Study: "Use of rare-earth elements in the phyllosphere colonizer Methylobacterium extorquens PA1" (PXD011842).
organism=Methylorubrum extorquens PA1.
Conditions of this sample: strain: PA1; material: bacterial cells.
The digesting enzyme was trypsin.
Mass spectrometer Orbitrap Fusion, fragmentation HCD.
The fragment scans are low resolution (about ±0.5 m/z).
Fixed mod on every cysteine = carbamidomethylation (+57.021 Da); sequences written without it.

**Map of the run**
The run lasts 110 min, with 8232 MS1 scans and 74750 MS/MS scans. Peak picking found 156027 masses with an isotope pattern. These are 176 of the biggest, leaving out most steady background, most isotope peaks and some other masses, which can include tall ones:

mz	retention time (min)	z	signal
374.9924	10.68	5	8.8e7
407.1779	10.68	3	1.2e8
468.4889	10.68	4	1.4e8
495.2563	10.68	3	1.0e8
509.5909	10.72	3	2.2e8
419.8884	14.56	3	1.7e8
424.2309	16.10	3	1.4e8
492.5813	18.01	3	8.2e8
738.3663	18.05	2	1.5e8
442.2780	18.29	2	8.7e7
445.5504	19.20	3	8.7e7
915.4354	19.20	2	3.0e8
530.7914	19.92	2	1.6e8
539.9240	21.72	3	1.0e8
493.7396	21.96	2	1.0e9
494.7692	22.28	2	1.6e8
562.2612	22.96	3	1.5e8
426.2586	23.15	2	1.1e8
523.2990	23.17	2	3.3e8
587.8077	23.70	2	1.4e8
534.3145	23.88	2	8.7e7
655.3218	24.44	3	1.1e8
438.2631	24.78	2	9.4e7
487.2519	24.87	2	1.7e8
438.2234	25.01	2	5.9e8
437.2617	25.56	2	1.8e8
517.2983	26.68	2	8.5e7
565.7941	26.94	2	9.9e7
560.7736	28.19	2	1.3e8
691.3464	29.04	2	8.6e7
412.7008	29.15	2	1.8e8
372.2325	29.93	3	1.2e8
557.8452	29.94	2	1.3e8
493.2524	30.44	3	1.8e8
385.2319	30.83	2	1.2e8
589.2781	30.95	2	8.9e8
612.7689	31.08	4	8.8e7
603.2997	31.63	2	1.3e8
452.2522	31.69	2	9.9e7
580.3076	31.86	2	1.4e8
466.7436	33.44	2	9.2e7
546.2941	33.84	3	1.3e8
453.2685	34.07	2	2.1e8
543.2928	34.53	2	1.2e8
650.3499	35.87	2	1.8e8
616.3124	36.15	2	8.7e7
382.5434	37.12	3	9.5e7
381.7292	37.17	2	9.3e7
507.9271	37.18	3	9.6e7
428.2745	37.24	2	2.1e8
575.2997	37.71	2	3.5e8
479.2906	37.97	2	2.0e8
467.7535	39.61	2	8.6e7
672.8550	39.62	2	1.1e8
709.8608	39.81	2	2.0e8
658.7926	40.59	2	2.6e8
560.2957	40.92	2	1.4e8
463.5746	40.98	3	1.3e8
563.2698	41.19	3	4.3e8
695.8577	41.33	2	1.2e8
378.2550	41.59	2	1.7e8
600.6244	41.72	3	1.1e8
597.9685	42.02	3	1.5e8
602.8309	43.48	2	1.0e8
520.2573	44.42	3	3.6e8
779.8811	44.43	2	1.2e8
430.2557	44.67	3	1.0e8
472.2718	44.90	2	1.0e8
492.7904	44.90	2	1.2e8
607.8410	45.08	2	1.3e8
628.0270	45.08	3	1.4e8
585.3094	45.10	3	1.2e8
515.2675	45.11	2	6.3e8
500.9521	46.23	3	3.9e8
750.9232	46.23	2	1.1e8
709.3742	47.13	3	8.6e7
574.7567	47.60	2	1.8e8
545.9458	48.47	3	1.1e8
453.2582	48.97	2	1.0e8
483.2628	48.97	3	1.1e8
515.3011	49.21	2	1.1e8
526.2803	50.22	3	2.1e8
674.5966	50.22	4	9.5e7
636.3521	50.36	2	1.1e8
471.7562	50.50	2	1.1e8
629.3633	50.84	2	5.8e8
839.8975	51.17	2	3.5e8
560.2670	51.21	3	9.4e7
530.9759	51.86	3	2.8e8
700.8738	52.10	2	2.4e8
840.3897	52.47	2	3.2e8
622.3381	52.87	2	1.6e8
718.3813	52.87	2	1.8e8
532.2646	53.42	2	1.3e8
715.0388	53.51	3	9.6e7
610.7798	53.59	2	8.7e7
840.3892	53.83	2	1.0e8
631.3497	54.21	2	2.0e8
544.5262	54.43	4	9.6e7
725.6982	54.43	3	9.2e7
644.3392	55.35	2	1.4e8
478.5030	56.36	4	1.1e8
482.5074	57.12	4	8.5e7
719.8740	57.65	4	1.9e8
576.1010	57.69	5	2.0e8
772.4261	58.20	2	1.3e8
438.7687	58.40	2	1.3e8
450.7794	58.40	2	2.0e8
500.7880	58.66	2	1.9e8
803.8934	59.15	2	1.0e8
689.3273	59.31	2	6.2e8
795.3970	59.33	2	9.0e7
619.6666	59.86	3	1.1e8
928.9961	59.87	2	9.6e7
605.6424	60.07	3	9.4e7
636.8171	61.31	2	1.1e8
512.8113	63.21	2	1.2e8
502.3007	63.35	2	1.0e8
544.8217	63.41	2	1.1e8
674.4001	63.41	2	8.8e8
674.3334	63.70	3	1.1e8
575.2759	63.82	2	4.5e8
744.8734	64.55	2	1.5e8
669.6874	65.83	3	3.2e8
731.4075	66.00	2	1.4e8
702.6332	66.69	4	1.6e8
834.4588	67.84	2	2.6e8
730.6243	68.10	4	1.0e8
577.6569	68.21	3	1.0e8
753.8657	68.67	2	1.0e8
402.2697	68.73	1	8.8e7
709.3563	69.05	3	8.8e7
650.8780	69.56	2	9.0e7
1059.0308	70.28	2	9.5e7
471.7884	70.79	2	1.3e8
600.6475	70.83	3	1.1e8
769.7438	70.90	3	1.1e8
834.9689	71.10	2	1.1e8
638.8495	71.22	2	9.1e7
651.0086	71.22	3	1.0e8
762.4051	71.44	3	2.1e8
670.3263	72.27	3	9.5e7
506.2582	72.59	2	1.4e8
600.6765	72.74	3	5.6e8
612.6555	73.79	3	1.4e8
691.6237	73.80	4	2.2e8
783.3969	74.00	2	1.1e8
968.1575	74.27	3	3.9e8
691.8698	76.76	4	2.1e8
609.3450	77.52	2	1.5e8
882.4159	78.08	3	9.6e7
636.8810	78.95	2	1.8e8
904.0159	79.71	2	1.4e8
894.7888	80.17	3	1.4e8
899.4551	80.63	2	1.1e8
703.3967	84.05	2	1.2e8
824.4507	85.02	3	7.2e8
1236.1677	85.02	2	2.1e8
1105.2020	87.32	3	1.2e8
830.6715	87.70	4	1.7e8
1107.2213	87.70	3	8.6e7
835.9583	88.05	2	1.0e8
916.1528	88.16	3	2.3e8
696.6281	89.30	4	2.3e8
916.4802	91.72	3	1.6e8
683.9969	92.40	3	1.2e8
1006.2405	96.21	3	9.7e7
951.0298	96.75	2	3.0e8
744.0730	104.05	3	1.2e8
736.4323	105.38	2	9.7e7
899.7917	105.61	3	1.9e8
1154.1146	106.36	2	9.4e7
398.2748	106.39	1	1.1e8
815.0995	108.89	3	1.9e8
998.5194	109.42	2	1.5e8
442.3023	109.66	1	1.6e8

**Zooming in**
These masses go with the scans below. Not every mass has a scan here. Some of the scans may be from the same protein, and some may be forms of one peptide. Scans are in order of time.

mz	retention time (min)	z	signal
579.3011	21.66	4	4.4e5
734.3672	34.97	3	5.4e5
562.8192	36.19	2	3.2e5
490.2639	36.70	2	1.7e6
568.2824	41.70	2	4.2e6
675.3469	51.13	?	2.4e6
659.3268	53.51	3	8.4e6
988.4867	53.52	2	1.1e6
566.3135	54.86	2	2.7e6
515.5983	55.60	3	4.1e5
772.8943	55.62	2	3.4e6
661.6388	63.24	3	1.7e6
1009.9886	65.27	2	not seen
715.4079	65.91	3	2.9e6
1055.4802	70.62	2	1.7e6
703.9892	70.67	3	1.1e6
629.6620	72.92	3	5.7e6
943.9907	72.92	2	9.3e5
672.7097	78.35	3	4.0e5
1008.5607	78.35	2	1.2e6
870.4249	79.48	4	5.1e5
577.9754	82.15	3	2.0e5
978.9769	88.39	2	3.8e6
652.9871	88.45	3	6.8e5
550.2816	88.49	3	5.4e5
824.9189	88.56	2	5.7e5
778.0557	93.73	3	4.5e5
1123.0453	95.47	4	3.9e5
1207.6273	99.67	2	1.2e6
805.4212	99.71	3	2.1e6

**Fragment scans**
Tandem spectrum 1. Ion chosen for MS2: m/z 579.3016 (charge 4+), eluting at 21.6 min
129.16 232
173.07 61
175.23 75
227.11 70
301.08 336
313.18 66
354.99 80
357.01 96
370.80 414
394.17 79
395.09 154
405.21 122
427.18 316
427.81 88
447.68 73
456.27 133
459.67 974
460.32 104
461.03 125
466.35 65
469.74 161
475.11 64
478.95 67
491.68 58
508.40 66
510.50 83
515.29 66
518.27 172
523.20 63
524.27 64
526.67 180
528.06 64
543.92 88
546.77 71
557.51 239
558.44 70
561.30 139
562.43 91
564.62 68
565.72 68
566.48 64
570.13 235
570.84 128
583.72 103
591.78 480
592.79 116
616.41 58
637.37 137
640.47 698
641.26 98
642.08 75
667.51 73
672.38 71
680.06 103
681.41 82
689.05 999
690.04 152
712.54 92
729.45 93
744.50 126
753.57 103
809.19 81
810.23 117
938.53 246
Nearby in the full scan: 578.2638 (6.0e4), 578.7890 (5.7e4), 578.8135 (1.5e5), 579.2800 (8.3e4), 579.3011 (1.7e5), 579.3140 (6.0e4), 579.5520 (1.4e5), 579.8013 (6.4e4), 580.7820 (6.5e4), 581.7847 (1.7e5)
Match: KPKGDGPEEPPPETDLPAQRR 0.99
Assignments: 175.23 y1+, 459.67 y3+, 526.67 b5+, 640.47 y11++, 689.05 y12++, 753.57 y13++

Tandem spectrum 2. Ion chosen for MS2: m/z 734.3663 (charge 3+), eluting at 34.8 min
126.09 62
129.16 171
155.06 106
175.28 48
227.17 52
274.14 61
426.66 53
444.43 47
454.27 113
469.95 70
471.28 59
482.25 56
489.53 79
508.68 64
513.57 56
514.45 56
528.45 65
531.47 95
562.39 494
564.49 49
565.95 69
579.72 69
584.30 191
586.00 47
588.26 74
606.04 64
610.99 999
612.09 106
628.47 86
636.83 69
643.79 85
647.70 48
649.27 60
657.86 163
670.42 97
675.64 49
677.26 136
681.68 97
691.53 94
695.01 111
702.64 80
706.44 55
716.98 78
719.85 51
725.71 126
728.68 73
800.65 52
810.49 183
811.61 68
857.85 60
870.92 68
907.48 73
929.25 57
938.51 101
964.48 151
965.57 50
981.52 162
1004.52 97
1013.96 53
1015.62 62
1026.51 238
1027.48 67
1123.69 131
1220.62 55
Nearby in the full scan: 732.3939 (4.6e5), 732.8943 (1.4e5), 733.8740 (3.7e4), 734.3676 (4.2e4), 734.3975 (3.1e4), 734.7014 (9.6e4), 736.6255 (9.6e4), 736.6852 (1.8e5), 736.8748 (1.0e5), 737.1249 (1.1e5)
Match: (carb)-KPKGDGPEEPPPETDLPAQR 0.20; or K(carb)PKGDGPEEPPPETDLPAQR 0.10; or KPK(carb)GDGPEEPPPETDLPAQR 0.10
Assignments for the first candidate: 175.28 y1+, 454.27 b4+, 471.28 y4+, 562.39 y10++, 584.30 y5+, 588.26 b11++, 610.99 y11++, 636.83 b12++, 706.44 b7-NH3+, 964.48 b9-NH3+, 965.57 b9-NH3+ M+1, 981.52 b9+, 1013.96 b19++, 1015.62 y19++, 1026.51 y9+, 1027.48 y9+ M+1, 1123.69 y10+, 1220.62 y11+

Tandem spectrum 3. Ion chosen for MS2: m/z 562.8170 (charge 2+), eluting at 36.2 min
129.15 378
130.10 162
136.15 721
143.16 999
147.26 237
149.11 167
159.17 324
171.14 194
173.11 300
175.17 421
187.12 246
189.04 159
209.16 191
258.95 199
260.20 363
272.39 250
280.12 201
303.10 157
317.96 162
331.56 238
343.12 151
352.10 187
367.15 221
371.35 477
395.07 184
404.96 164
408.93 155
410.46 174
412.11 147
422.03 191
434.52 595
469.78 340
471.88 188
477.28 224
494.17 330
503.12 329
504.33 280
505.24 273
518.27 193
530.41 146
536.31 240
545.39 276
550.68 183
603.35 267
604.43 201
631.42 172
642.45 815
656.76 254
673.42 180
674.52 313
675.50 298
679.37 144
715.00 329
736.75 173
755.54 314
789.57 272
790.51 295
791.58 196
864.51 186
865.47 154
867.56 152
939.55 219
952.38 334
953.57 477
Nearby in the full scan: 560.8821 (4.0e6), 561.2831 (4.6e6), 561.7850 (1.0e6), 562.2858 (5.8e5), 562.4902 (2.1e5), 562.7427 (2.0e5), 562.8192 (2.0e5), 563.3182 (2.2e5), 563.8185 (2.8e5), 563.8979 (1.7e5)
Match: SVAHVIEEIK 0.99
Assignments: 129.15 y1-H2O+, 147.26 y1+, 159.17 a2+, 187.12 b2+, 260.20 y2+, 367.15 a4+, 395.07 b4+, 434.52 y7++, 469.78 y8++, 494.17 b5+, 518.27 y4+, 631.42 y5+, 867.56 y7+

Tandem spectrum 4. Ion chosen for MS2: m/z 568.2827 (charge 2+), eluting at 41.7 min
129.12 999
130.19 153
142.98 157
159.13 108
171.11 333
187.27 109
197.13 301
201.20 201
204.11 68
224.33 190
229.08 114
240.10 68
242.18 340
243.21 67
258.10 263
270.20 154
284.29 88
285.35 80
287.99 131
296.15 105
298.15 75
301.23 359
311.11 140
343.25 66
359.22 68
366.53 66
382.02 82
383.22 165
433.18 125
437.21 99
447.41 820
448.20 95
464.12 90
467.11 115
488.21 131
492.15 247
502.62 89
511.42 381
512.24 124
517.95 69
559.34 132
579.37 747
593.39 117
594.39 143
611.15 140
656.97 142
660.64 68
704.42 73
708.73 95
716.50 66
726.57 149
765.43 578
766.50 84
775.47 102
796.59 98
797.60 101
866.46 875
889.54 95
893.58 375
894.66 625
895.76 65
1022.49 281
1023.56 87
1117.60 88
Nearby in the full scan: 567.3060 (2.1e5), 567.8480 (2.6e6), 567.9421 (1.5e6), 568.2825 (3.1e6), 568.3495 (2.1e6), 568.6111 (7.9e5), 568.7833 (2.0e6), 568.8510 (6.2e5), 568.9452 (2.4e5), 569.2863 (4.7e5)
Match: LGVTWSCNAK 0.99
Assignments: 129.12 y1-H2O+, 142.98 a2+, 159.13 Imm-W, 171.11 b2+, 201.20 y2-NH3+, 242.18 a3+, 270.20 b3+, 343.25 a4+, 383.22 y6++, 492.15 y4+, 559.34 p-H2O++, 579.37 y5+, 765.43 y6+, 766.50 y6+ M+1, 866.46 y7+, 1022.49 y9+, 1023.56 y9+ M+1

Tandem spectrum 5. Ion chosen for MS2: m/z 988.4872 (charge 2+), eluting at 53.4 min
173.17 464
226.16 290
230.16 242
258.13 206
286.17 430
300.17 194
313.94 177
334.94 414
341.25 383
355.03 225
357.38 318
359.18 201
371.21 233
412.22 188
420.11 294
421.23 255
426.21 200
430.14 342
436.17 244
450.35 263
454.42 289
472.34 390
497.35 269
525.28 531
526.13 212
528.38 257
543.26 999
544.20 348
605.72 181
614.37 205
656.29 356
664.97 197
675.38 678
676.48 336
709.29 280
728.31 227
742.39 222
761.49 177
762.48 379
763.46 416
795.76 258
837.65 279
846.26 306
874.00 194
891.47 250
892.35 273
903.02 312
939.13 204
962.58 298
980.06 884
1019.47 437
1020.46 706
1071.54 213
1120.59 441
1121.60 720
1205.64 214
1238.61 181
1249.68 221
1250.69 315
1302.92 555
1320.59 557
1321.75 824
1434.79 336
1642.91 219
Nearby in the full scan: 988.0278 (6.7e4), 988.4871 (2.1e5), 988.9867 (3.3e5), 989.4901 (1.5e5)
Match: TAIADAIAETGAESPKDMGK 0.99
Assignments: 173.17 b2+, 258.13 a3+, 286.17 b3+, 334.94 y3+, 357.38 b4+, 450.35 y4+, 454.42 b5-H2O+, 472.34 b5+, 525.28 b6-H2O+, 526.13 b6-H2O+ M+1, 543.26 b6+, 544.20 b6+ M+1, 656.29 b7+, 675.38 y6+, 676.48 y6+ M+1, 709.29 b8-H2O+, 762.48 y7+, 846.26 y17++, 891.47 y8+, 962.58 y9+, 1019.47 y10+, 1120.59 y11+, 1249.68 y12+, 1320.59 y13+

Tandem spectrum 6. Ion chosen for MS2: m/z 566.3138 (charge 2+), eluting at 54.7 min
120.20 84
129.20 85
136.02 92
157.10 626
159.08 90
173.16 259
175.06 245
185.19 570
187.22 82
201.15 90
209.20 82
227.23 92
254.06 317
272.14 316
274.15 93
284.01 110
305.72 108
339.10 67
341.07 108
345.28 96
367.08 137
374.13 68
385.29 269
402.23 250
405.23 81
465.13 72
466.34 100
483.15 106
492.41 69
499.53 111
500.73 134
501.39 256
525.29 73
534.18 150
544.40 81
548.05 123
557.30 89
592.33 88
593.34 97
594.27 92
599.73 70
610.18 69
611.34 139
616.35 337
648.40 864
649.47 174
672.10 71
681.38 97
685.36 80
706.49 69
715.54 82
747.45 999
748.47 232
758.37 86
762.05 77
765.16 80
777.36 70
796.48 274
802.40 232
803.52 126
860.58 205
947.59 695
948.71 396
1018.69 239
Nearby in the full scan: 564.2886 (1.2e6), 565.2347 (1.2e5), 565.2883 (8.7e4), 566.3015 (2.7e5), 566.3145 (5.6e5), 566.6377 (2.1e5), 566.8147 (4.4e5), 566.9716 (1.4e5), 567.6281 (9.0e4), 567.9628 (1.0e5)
Match: IASIVNEMVR 0.99
Assignments: 157.10 a2+, 175.06 y1+, 185.19 b2+, 272.14 b3+, 274.15 y2+, 374.13 y6++, 385.29 b4+, 405.23 y3+, 466.34 b5-H2O+, 534.18 y4+, 557.30 p-H2O++, 648.40 y5+, 649.47 y5+ M+1, 747.45 y6+, 748.47 y6+ M+1, 860.58 y7+, 947.59 y8+, 948.71 y8+ M+1, 1018.69 y9+

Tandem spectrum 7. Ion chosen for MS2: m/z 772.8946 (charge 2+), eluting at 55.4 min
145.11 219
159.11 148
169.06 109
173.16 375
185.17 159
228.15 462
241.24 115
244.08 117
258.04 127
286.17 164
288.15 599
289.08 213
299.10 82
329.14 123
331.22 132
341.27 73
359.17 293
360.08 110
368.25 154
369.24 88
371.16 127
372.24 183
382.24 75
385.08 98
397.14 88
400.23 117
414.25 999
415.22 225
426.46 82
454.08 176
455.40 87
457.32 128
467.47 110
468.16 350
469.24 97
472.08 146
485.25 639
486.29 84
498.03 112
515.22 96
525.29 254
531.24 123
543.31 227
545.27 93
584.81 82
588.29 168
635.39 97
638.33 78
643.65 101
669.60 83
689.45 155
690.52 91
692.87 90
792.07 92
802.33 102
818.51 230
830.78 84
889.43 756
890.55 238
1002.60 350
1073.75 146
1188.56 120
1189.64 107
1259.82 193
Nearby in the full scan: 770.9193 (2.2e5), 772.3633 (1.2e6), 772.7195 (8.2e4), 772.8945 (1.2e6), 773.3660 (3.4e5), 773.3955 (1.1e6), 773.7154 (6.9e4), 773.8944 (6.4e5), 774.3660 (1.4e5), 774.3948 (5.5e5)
Compared with scan 5, this peptide measures about 431.19 Da lighter. Recurring here: that scan's b2+, b3+, b5+ and b6+. Moved by the same mass: scan 5's y6+ to 244.08 (y2+ here), y7+ to 331.22 (y3+ here), y9+ to 531.24 (y5+ here), y10+ to 588.29 (y6+ here), y11+ to 689.45 (y7+ here).
Match: TAIADAIAETGAESPK 0.99
Assignments: 145.11 a2+, 173.16 b2+, 244.08 y2+, 286.17 b3+, 329.14 a4+, 331.22 y3+, 472.08 b5+, 515.22 a6+, 525.29 b6-H2O+, 531.24 y5+, 543.31 b6+, 588.29 y6+, 638.33 b7-H2O+, 689.45 y7+, 690.52 y7+ M+1, 818.51 y8+, 889.43 y9+, 890.55 y9+ M+1, 1002.60 y10+, 1073.75 y11+, 1188.56 y12+, 1189.64 y12+ M+1, 1259.82 y13+

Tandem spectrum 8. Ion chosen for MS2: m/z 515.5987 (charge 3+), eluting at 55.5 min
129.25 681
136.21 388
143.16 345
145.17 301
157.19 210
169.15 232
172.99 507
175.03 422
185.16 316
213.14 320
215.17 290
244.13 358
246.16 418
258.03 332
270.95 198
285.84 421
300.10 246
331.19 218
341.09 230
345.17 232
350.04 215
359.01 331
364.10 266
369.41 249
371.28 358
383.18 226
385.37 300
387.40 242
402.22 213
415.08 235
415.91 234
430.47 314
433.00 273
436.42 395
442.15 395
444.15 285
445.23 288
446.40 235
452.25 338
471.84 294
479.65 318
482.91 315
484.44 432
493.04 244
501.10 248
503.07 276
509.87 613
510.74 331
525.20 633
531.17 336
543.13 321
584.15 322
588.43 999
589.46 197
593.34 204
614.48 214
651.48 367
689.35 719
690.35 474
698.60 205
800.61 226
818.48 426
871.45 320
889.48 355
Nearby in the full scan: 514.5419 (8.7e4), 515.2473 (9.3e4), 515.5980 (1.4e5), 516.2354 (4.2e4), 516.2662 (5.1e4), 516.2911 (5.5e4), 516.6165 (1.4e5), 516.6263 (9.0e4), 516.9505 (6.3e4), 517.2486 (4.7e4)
The same neutral mass as scan 7, at another charge and at about the same time. The peaks in common include scan 7's b2+, y2+, y3+, y5+, y6+, y7+, y8+ and y9+.
Match: TAIADAIAETGAESPK 0.99
Assignments: 145.17 a2+, 172.99 b2+, 244.13 y2+, 258.03 a3+, 331.19 y3+, 345.17 y7++, 364.10 b8++, 445.23 y9++, 479.65 b10++, 509.87 p-H2O+++, 531.17 y5+, 543.13 b6+ or b12++, 588.43 y6+, 589.46 y6+ M+1, 651.48 b14++, 689.35 y7+, 818.48 y8+, 889.48 y9+

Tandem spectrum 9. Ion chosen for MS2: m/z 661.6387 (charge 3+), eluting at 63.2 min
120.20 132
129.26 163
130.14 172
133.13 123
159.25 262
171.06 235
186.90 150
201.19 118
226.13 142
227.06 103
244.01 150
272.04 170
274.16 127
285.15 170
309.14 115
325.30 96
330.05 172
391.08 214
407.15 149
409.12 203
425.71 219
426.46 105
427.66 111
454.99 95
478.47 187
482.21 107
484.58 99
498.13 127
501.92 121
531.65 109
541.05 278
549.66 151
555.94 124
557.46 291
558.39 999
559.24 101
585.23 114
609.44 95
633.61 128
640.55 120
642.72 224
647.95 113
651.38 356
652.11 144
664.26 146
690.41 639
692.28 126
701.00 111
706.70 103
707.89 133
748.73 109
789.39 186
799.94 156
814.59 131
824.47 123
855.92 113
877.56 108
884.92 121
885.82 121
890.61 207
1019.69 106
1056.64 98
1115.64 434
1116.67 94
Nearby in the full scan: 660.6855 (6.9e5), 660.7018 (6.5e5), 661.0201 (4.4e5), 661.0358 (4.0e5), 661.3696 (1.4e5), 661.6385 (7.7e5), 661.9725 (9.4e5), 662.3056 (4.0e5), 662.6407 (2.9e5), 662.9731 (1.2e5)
Match: CTFCLWPQTVGGHTYR 0.99
Assignments: 120.20 Imm-F, 133.13 a1+, 159.25 Imm-W, 409.12 b3+, 558.39 y10++, 651.38 y11++, 664.26 b5-H2O+, 690.41 y6+, 707.89 y12++, 789.39 y7+, 814.59 b14-H2O++, 890.61 y8+, 1115.64 y10+, 1116.67 y10+ M+1

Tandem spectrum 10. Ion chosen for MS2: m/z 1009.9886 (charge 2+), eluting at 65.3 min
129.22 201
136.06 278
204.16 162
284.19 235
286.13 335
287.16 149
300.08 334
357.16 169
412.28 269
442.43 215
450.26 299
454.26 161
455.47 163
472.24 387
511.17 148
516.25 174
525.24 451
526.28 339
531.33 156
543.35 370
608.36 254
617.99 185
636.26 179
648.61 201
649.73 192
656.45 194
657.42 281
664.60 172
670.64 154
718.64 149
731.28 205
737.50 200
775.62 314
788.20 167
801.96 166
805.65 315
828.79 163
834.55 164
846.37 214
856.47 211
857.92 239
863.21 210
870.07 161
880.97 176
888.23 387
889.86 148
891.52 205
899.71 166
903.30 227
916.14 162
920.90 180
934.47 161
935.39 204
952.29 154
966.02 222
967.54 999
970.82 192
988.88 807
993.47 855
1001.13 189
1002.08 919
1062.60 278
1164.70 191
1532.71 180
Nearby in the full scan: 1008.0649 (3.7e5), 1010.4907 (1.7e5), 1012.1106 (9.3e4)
Compared with scan 5, this peptide measures about 43.00 Da heavier. The peaks in common include scan 5's b3+, b4+, b5+, b6+, b7+ and y4+. Shifted by that mass: scan 5's y6+ to 718.64, y7+ to 805.65, y8+ to 934.47, y10+ to 1062.60.
Match: TAIADAIAETGAESPK(carb)DMGK 0.85
Assignments: 129.22 y1-H2O+, 204.16 y2+, 286.13 b3+, 357.16 b4+, 450.26 y4+, 454.26 b5-H2O+, 472.24 b5+, 525.24 b6-H2O+, 543.35 b6+, 656.45 b7+, 718.64 y6+, 805.65 y7+, 856.47 b9+, 934.47 y8+, 1001.13 p-H2O++, 1062.60 y10+

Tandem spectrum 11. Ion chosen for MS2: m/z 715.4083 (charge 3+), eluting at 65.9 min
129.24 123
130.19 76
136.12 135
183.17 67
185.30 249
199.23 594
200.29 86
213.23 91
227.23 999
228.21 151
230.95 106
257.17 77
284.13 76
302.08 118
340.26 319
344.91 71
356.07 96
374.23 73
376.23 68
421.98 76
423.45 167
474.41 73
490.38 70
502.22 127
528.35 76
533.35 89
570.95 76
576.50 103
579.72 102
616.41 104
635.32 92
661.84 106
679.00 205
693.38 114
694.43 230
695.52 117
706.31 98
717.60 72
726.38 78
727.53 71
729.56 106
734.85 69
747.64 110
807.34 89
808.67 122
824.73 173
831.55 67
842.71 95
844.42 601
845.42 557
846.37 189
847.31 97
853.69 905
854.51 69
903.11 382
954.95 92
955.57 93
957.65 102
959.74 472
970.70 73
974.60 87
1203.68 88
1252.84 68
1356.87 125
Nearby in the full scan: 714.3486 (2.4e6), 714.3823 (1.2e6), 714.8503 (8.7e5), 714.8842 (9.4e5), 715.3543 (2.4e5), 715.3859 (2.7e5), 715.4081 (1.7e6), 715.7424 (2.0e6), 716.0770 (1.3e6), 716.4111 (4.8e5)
Match: LLLVGYESGNQQILNNIKK 0.99
Assignments: 129.24 y1-H2O+ or y2-H2O++, 136.12 Imm-Y, 199.23 a2+, 227.23 b2+, 257.17 y2-H2O+, 340.26 b3+, 421.98 y7++, 502.22 y4+, 616.41 y5+, 635.32 y11++, 679.00 y12++, 729.56 y6+, 824.73 y14++ or y7-H2O+, 842.71 y7+, 844.42 y15-H2O++, 853.69 y15++, 903.11 y16++, 959.74 y17++, 970.70 y8+, 1252.84 y11-NH3+, 1356.87 y12+

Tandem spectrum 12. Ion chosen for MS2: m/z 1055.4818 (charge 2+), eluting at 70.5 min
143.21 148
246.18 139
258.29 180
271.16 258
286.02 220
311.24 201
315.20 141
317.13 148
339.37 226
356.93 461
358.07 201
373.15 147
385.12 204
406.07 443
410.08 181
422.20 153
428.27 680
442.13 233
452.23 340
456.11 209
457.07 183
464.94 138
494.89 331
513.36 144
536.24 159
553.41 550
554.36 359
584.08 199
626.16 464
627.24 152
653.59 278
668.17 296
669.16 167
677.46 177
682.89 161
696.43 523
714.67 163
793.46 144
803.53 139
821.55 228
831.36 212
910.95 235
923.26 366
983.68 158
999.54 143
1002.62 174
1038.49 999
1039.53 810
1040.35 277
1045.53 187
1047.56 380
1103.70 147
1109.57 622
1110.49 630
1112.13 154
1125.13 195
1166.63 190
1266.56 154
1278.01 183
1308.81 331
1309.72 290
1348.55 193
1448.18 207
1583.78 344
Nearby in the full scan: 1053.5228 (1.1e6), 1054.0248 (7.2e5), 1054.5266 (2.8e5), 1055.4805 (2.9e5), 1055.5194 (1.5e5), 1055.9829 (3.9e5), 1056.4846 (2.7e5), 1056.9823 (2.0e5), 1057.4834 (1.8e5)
Match: VAVDAAGSMAQAPCIDFCAR 0.99
Assignments: 143.21 a2+, 246.18 y2+, 385.12 b4+, 406.07 y3+, 428.27 a5+, 456.11 b5+, 536.24 y4-NH3+, 553.41 y4+, 653.59 b8-H2O+, 668.17 y5+, 669.16 y5+ M+1, 983.68 b11-H2O+, 1038.49 y8+, 1039.53 y8+ M+1, 1109.57 y9+, 1308.81 y11+, 1309.72 y11+ M+1, 1583.78 y14+

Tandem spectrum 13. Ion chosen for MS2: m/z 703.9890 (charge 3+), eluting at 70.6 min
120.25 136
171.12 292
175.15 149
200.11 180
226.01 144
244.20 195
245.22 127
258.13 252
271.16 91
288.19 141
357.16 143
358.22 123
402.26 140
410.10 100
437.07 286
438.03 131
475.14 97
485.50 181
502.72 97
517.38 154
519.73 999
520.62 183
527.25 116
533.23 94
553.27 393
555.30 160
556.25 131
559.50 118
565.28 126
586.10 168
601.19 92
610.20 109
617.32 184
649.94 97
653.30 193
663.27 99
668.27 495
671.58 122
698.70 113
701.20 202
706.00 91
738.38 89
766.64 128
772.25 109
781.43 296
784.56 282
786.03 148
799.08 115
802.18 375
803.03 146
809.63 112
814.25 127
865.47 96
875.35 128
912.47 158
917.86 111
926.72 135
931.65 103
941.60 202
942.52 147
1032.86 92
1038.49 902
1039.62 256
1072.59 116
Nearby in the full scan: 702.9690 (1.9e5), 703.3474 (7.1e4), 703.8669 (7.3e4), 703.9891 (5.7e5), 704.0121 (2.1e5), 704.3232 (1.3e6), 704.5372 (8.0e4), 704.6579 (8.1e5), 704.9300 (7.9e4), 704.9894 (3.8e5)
Same neutral mass as scan 12, at another charge and at about the same time. The peaks in common include that scan's y4+, y5+ and y8+.
Match: VAVDAAGSMAQAPCIDFCAR 0.99
Assignments: 120.25 Imm-F, 171.12 b2+, 175.15 y1+, 519.73 y8++, 527.25 b6+, 553.27 y4+, 555.30 y9++, 653.30 b8-H2O+, 668.27 y5+, 781.43 y6+, 1038.49 y8+, 1039.62 y8+ M+1, 1072.59 b12+

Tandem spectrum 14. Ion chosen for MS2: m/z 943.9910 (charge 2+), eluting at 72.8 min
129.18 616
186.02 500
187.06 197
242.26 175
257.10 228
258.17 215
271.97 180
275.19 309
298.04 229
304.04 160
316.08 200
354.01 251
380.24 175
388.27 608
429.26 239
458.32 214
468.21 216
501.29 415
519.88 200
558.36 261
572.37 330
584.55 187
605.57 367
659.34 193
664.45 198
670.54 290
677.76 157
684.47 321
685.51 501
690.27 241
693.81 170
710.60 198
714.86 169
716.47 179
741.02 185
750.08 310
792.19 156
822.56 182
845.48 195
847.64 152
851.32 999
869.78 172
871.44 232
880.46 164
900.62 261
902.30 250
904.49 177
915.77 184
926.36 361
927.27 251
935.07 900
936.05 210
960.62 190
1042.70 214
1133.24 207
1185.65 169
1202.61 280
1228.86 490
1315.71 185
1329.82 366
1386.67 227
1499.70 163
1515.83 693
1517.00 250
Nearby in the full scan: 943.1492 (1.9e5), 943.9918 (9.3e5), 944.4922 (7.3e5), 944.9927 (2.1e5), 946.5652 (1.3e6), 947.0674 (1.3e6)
Match: GEGKGETGEDEILALLQK 0.99
Assignments: 129.18 y1-H2O+, 257.10 y2-H2O+, 275.19 y2+, 388.27 y3+, 429.26 b5+, 501.29 y4+, 558.36 b6+, 572.37 y5+, 659.34 b7+, 685.51 y6+, 716.47 b8+, 822.56 y15++, 845.48 b9+, 851.32 y16++, 915.77 y17++, 935.07 p-H2O++, 960.62 b10+, 1042.70 y9+, 1185.65 b12-NH3+, 1202.61 b12+, 1228.86 y11+, 1315.71 b13+, 1329.82 y12+, 1386.67 b14+, 1499.70 b15+, 1515.83 y14+, 1517.00 y14+ M+1

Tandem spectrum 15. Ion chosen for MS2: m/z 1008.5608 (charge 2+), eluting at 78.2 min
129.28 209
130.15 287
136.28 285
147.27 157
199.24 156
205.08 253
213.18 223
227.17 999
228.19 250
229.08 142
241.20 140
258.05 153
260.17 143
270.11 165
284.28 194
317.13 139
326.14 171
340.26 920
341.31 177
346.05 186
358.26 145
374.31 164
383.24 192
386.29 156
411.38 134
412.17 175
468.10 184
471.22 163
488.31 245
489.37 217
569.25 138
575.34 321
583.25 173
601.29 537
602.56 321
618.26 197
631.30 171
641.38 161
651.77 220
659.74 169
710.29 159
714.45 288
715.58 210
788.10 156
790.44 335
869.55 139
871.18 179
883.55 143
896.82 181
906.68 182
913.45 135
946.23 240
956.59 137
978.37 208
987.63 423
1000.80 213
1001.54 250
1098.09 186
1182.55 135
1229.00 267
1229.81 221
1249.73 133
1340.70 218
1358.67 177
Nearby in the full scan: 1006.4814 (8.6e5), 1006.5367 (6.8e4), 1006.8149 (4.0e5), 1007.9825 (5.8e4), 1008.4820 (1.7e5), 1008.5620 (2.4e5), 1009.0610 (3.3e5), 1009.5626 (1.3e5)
Relative to scan 11, the neutral mass is about 128.10 Da lighter. Shared peaks include that scan's b2+ and b3+. Moved by the same mass: that scan's y4+ to 374.31 (y3+ here), y5+ to 488.31 (y4+ here), y6+ to 601.29 (y5+ here), y7+ to 714.45 (y6+ here).
Match: LLLVGYESGNQQILNNIK 0.99
Assignments: 199.24 a2+, 227.17 b2+, 260.17 y2+, 340.26 b3+, 374.31 y3+, 411.38 a4+, 471.22 y4-NH3+, 488.31 y4+, 601.29 y5+, 641.38 b6-H2O+, 714.45 y6+, 1340.70 y12-NH3+

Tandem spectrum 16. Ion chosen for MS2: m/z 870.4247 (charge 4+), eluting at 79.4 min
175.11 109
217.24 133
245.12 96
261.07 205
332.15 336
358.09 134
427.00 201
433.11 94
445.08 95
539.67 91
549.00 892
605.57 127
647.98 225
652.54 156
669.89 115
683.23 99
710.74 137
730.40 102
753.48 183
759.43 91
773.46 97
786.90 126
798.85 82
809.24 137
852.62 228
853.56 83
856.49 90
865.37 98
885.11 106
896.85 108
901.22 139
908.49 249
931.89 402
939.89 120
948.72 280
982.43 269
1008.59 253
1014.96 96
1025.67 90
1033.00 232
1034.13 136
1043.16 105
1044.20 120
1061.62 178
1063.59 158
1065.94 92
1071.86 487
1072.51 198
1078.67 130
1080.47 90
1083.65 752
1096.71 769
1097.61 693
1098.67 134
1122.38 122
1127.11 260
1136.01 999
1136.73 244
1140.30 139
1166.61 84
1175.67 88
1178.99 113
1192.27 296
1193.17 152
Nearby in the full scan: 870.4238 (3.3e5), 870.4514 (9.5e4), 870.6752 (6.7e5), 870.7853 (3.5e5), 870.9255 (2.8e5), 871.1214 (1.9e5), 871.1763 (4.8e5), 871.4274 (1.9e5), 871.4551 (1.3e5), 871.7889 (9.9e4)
Match: DANGVVVHNEDREIMTDMDQLPFVTSVYKR 0.90
Assignments: 175.11 y1+, 358.09 b4+, 427.00 y7++, 549.00 y9++, 605.57 y10++, 652.54 y5+, 753.48 y6+, 852.62 y7+, 853.56 y7+ M+1, 896.85 y22+++, 948.72 b17++, 1008.59 y25+++, 1071.86 b19++, 1096.71 y9+, 1192.27 b21++

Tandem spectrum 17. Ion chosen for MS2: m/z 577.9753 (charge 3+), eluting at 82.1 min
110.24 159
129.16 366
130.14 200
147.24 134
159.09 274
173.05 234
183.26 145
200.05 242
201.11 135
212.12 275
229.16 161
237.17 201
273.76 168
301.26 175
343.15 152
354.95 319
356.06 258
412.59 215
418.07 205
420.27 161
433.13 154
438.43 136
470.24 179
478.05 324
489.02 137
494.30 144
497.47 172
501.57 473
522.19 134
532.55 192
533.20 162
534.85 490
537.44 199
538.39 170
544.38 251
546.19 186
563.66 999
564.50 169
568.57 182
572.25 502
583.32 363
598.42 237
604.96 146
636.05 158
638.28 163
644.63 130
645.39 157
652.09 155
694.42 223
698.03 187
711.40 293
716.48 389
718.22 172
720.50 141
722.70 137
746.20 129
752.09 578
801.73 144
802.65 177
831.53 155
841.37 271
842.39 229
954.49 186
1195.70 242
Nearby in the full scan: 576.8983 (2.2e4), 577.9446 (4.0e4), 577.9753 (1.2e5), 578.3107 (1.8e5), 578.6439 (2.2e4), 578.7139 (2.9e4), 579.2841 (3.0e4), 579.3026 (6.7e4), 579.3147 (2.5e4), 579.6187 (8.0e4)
Match: (carb)-SVAHVIEEIKYCLK 0.85
Assignments: 110.24 Imm-H, 129.16 y1-H2O+, 147.24 y1+, 212.12 b2-H2O+, 301.26 b3+, 420.27 y3+, 438.43 b4+ or b11+++, 534.85 y13+++, 537.44 b5+, 572.25 p-H2O+++, 583.32 y4+, 598.42 y9++, 694.42 y5-NH3+, 711.40 y5+, 716.48 y11++, 752.09 y12++, 801.73 y13++, 1195.70 y9+

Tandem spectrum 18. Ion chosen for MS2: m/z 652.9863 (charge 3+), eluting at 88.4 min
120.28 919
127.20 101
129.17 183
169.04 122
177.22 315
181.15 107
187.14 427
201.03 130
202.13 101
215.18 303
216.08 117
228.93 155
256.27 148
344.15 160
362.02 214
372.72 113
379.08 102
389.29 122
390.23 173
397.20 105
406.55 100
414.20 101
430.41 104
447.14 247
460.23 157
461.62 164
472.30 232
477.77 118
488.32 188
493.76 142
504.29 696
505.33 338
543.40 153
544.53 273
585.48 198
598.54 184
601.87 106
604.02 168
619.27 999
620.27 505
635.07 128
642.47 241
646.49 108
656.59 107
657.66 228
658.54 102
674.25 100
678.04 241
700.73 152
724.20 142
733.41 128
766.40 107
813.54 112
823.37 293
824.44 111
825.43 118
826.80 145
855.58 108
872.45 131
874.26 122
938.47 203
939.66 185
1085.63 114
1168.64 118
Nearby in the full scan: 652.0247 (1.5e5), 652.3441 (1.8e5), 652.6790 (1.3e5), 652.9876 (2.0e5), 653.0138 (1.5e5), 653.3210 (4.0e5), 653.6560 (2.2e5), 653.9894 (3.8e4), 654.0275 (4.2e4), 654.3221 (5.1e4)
Match: TLFLQAPTFDGFDGGAGSR 0.99
Assignments: 120.28 Imm-F, 187.14 a2+, 215.18 b2+, 390.23 y4+, 447.14 y5+, 504.29 y6+, 543.40 y11++, 619.27 y7+, 620.27 y7+ M+1, 642.47 y13++, 678.04 y14++, 766.40 y8+, 823.37 y9+, 824.44 y9+ M+1, 938.47 y10+

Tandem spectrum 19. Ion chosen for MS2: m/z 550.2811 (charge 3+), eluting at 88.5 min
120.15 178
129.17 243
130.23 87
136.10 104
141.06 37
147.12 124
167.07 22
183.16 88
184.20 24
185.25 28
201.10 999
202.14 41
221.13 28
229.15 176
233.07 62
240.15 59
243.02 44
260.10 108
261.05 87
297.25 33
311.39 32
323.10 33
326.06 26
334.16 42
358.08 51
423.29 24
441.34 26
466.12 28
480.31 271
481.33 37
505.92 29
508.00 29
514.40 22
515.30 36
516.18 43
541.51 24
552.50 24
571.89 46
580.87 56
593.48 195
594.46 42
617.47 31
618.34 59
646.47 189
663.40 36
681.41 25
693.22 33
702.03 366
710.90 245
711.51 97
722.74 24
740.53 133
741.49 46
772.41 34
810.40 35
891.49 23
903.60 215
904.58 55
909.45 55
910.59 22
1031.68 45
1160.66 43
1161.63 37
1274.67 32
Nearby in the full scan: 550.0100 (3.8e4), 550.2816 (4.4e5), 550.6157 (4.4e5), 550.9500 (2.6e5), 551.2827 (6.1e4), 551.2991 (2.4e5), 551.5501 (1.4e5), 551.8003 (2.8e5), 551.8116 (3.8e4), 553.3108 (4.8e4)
Match: DLEMEKYFIGYLK 0.99
Assignments: 120.15 Imm-F, 129.17 y1-H2O+, 136.10 Imm-Y, 147.12 y1+, 201.10 a2+, 229.15 b2+, 260.10 y2+, 297.25 y5++, 358.08 b3+, 423.29 y3+, 480.31 y4+, 481.33 y4+ M+1, 580.87 y9++, 593.48 y5+, 594.46 y5+ M+1, 618.34 b5+, 646.47 y10++, 702.03 y11-H2O++, 710.90 y11++, 740.53 y6+, 741.49 y6+ M+1, 891.49 b7-H2O+, 903.60 y7+, 904.58 y7+ M+1, 909.45 b7+, 910.59 b7+ M+1, 1031.68 y8+, 1160.66 y9+, 1161.63 y9+ M+1

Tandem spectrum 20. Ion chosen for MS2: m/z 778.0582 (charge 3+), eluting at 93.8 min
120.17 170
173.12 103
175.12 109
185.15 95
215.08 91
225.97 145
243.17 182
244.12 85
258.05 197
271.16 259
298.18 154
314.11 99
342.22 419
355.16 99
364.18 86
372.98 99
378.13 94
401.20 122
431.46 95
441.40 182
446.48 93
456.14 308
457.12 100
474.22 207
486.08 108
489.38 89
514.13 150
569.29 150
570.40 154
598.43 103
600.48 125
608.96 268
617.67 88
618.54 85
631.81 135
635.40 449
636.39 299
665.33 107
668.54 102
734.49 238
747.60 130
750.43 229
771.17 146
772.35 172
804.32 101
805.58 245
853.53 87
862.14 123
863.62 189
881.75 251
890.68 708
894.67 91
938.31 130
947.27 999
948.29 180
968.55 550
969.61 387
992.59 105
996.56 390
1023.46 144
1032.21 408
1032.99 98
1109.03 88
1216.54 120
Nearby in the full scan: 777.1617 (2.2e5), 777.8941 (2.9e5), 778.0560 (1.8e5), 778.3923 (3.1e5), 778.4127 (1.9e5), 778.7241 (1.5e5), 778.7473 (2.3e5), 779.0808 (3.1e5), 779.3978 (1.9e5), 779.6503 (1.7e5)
Match: AEAEIIQTFLPQQLDEAEMR 0.90
Assignments: 120.17 Imm-F, 173.12 a2+, 175.12 y1+, 401.20 b4+, 489.38 y4-NH3+, 598.43 b11-H2O++, 608.96 y10++, 635.40 y5+, 665.33 y11++, 750.43 y6+, 772.35 p-H2O+++, 853.53 y14++, 863.62 y7+, 1216.54 y10+

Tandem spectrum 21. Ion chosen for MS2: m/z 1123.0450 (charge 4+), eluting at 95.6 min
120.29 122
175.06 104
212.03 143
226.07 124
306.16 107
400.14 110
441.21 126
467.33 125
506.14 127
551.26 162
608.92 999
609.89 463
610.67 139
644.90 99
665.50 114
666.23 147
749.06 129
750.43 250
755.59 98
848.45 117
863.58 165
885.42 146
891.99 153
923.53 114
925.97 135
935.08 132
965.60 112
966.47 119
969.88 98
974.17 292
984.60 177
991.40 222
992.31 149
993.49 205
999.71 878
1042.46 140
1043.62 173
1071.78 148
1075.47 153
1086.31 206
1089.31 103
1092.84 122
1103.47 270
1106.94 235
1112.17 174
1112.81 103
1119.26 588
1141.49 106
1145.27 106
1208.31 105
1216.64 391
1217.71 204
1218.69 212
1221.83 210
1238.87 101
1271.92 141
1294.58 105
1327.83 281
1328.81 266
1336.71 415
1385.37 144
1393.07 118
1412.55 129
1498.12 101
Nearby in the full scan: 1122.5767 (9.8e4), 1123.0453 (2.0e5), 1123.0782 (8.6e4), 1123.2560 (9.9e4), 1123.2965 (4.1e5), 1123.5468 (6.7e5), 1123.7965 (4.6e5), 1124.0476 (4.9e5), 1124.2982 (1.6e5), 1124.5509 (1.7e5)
Relative to scan 20, the neutral mass is about 2157.00 Da heavier. Shared peaks include that scan's y1+, y6+, y7+, y10+, y10++ and y11++.
Match: QEAAGVYEQGGRPELAESERAEAEIIQTFLPQQLDEAEMR 0.90
Assignments: 120.29 Imm-F, 175.06 y1+, 306.16 y2+, 400.14 b4+, 506.14 y4+, 608.92 y10++, 665.50 y11++, 750.43 y6+, 848.45 b8+, 863.58 y7+, 991.40 y8+, 992.31 y8+ M+1, 1216.64 y10+, 1217.71 y10+ M+1, 1218.69 a12+, 1393.07 b26++

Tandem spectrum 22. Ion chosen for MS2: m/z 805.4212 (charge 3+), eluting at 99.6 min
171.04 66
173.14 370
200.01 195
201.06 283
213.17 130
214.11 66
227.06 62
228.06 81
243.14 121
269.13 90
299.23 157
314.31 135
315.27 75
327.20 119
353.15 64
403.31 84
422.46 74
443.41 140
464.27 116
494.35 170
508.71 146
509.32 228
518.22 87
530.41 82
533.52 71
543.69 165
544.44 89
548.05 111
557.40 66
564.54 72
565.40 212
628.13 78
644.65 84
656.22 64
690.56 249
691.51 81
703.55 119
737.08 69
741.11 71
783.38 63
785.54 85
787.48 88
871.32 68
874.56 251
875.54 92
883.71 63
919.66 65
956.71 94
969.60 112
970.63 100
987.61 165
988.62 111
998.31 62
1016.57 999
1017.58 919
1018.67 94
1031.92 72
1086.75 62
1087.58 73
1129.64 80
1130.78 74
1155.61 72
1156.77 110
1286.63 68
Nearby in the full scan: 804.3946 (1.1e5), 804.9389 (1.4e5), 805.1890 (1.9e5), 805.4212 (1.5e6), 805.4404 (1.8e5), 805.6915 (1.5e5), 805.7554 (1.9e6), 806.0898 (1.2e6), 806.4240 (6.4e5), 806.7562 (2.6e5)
Match: SLLESSGEALVAQLPDNPEGFLK 0.99
Assignments: 173.14 a2+, 201.06 b2+, 314.31 b3+, 443.41 b4+, 464.27 y4+, 530.41 b5+, 543.69 b11++, 565.40 y10++, 690.56 y6+, 691.51 y6+ M+1, 785.54 b8-H2O+, 787.48 y7-NH3+, 871.32 y16++, 874.56 b9+, 875.54 b9+ M+1, 919.66 y8+, 969.60 b10-H2O+, 987.61 b10+, 988.62 b10+ M+1, 1016.57 y9+, 1086.75 b11+, 1129.64 y10+

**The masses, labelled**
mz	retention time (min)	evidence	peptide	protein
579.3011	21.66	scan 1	KPKGDGPEEPPPETDLPAQRR	Colicin V synthesis protein (A0A1S1P762)
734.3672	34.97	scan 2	(carb)-KPKGDGPEEPPPETDLPAQR (only a guess)	Colicin V synthesis protein (A0A1S1P762), if the peptide is right
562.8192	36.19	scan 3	SVAHVIEEIK	hpnJ
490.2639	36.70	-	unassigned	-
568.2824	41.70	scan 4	LGVTWSCNAK	hpnJ
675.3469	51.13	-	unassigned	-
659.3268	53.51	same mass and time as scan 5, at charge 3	TAIADAIAETGAESPKDMGK	Glutamyl-tRNA amidotransferase (A0A1S1P4J9)
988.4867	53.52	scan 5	TAIADAIAETGAESPKDMGK	Glutamyl-tRNA amidotransferase (A0A1S1P4J9)
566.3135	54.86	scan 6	IASIVNEMVR	hpnJ
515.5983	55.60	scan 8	TAIADAIAETGAESPK	Glutamyl-tRNA amidotransferase (A0A1S1P4J9)
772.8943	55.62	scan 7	TAIADAIAETGAESPK	Glutamyl-tRNA amidotransferase (A0A1S1P4J9)
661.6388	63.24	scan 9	CTFCLWPQTVGGHTYR	hpnJ
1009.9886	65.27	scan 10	TAIADAIAETGAESPK(carb)DMGK	Glutamyl-tRNA amidotransferase (A0A1S1P4J9)
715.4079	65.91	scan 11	LLLVGYESGNQQILNNIKK	hpnJ
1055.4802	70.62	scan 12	VAVDAAGSMAQAPCIDFCAR	hpnJ
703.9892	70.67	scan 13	VAVDAAGSMAQAPCIDFCAR	hpnJ
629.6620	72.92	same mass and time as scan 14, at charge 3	GEGKGETGEDEILALLQK	Glutamyl-tRNA amidotransferase (A0A1S1P4J9)
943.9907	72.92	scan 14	GEGKGETGEDEILALLQK	Glutamyl-tRNA amidotransferase (A0A1S1P4J9)
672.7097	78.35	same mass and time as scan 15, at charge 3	LLLVGYESGNQQILNNIK	hpnJ
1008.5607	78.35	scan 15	LLLVGYESGNQQILNNIK	hpnJ
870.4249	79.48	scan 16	DANGVVVHNEDREIMTDMDQLPFVTSVYKR	hpnJ
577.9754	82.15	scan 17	(carb)-SVAHVIEEIKYCLK	hpnJ
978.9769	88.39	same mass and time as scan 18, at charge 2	TLFLQAPTFDGFDGGAGSR	hpnJ
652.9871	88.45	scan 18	TLFLQAPTFDGFDGGAGSR	hpnJ
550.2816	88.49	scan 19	DLEMEKYFIGYLK	hpnJ
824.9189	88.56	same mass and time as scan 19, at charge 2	DLEMEKYFIGYLK	hpnJ
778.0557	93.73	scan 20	AEAEIIQTFLPQQLDEAEMR	Glutamyl-tRNA amidotransferase (A0A1S1P4J9)
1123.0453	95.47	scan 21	QEAAGVYEQGGRPELAESERAEAEIIQTFLPQQLDEAEMR	Glutamyl-tRNA amidotransferase (A0A1S1P4J9)
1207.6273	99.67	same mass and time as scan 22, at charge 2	SLLESSGEALVAQLPDNPEGFLK	Colicin V synthesis protein (A0A1S1P762)
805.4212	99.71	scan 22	SLLESSGEALVAQLPDNPEGFLK	Colicin V synthesis protein (A0A1S1P762)

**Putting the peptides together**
- Scans 1 and 22: 2 peptides of Colicin V synthesis protein (BK022_08990, A0A1S1P762, Methylorubrum extorquens). These scans cover residues 142-164 and 168-188 of its 197 residues. Scan 2 may belong here too.
- Scans 3, 4, 6, 9, 11, 12, 13, 15, 16, 17, 18 and 19: 11 peptides of Hopanoid biosynthesis associated radical SAM protein HpnJ (hpnJ, A0A1S1P5S0, Methylorubrum extorquens). These scans cover residues 3-21, 107-126, 152-194, 210-225, 228-241, 273-282, 300-318 and 439-448 of its 474 residues.
- Scans 5, 7, 8, 10, 14, 20 and 21: 5 peptides of Glutamyl-tRNA amidotransferase (BK022_14380, A0A1S1P4J9, Methylorubrum extorquens). These scans cover residues 41-58 and 64-123 of its 152 residues.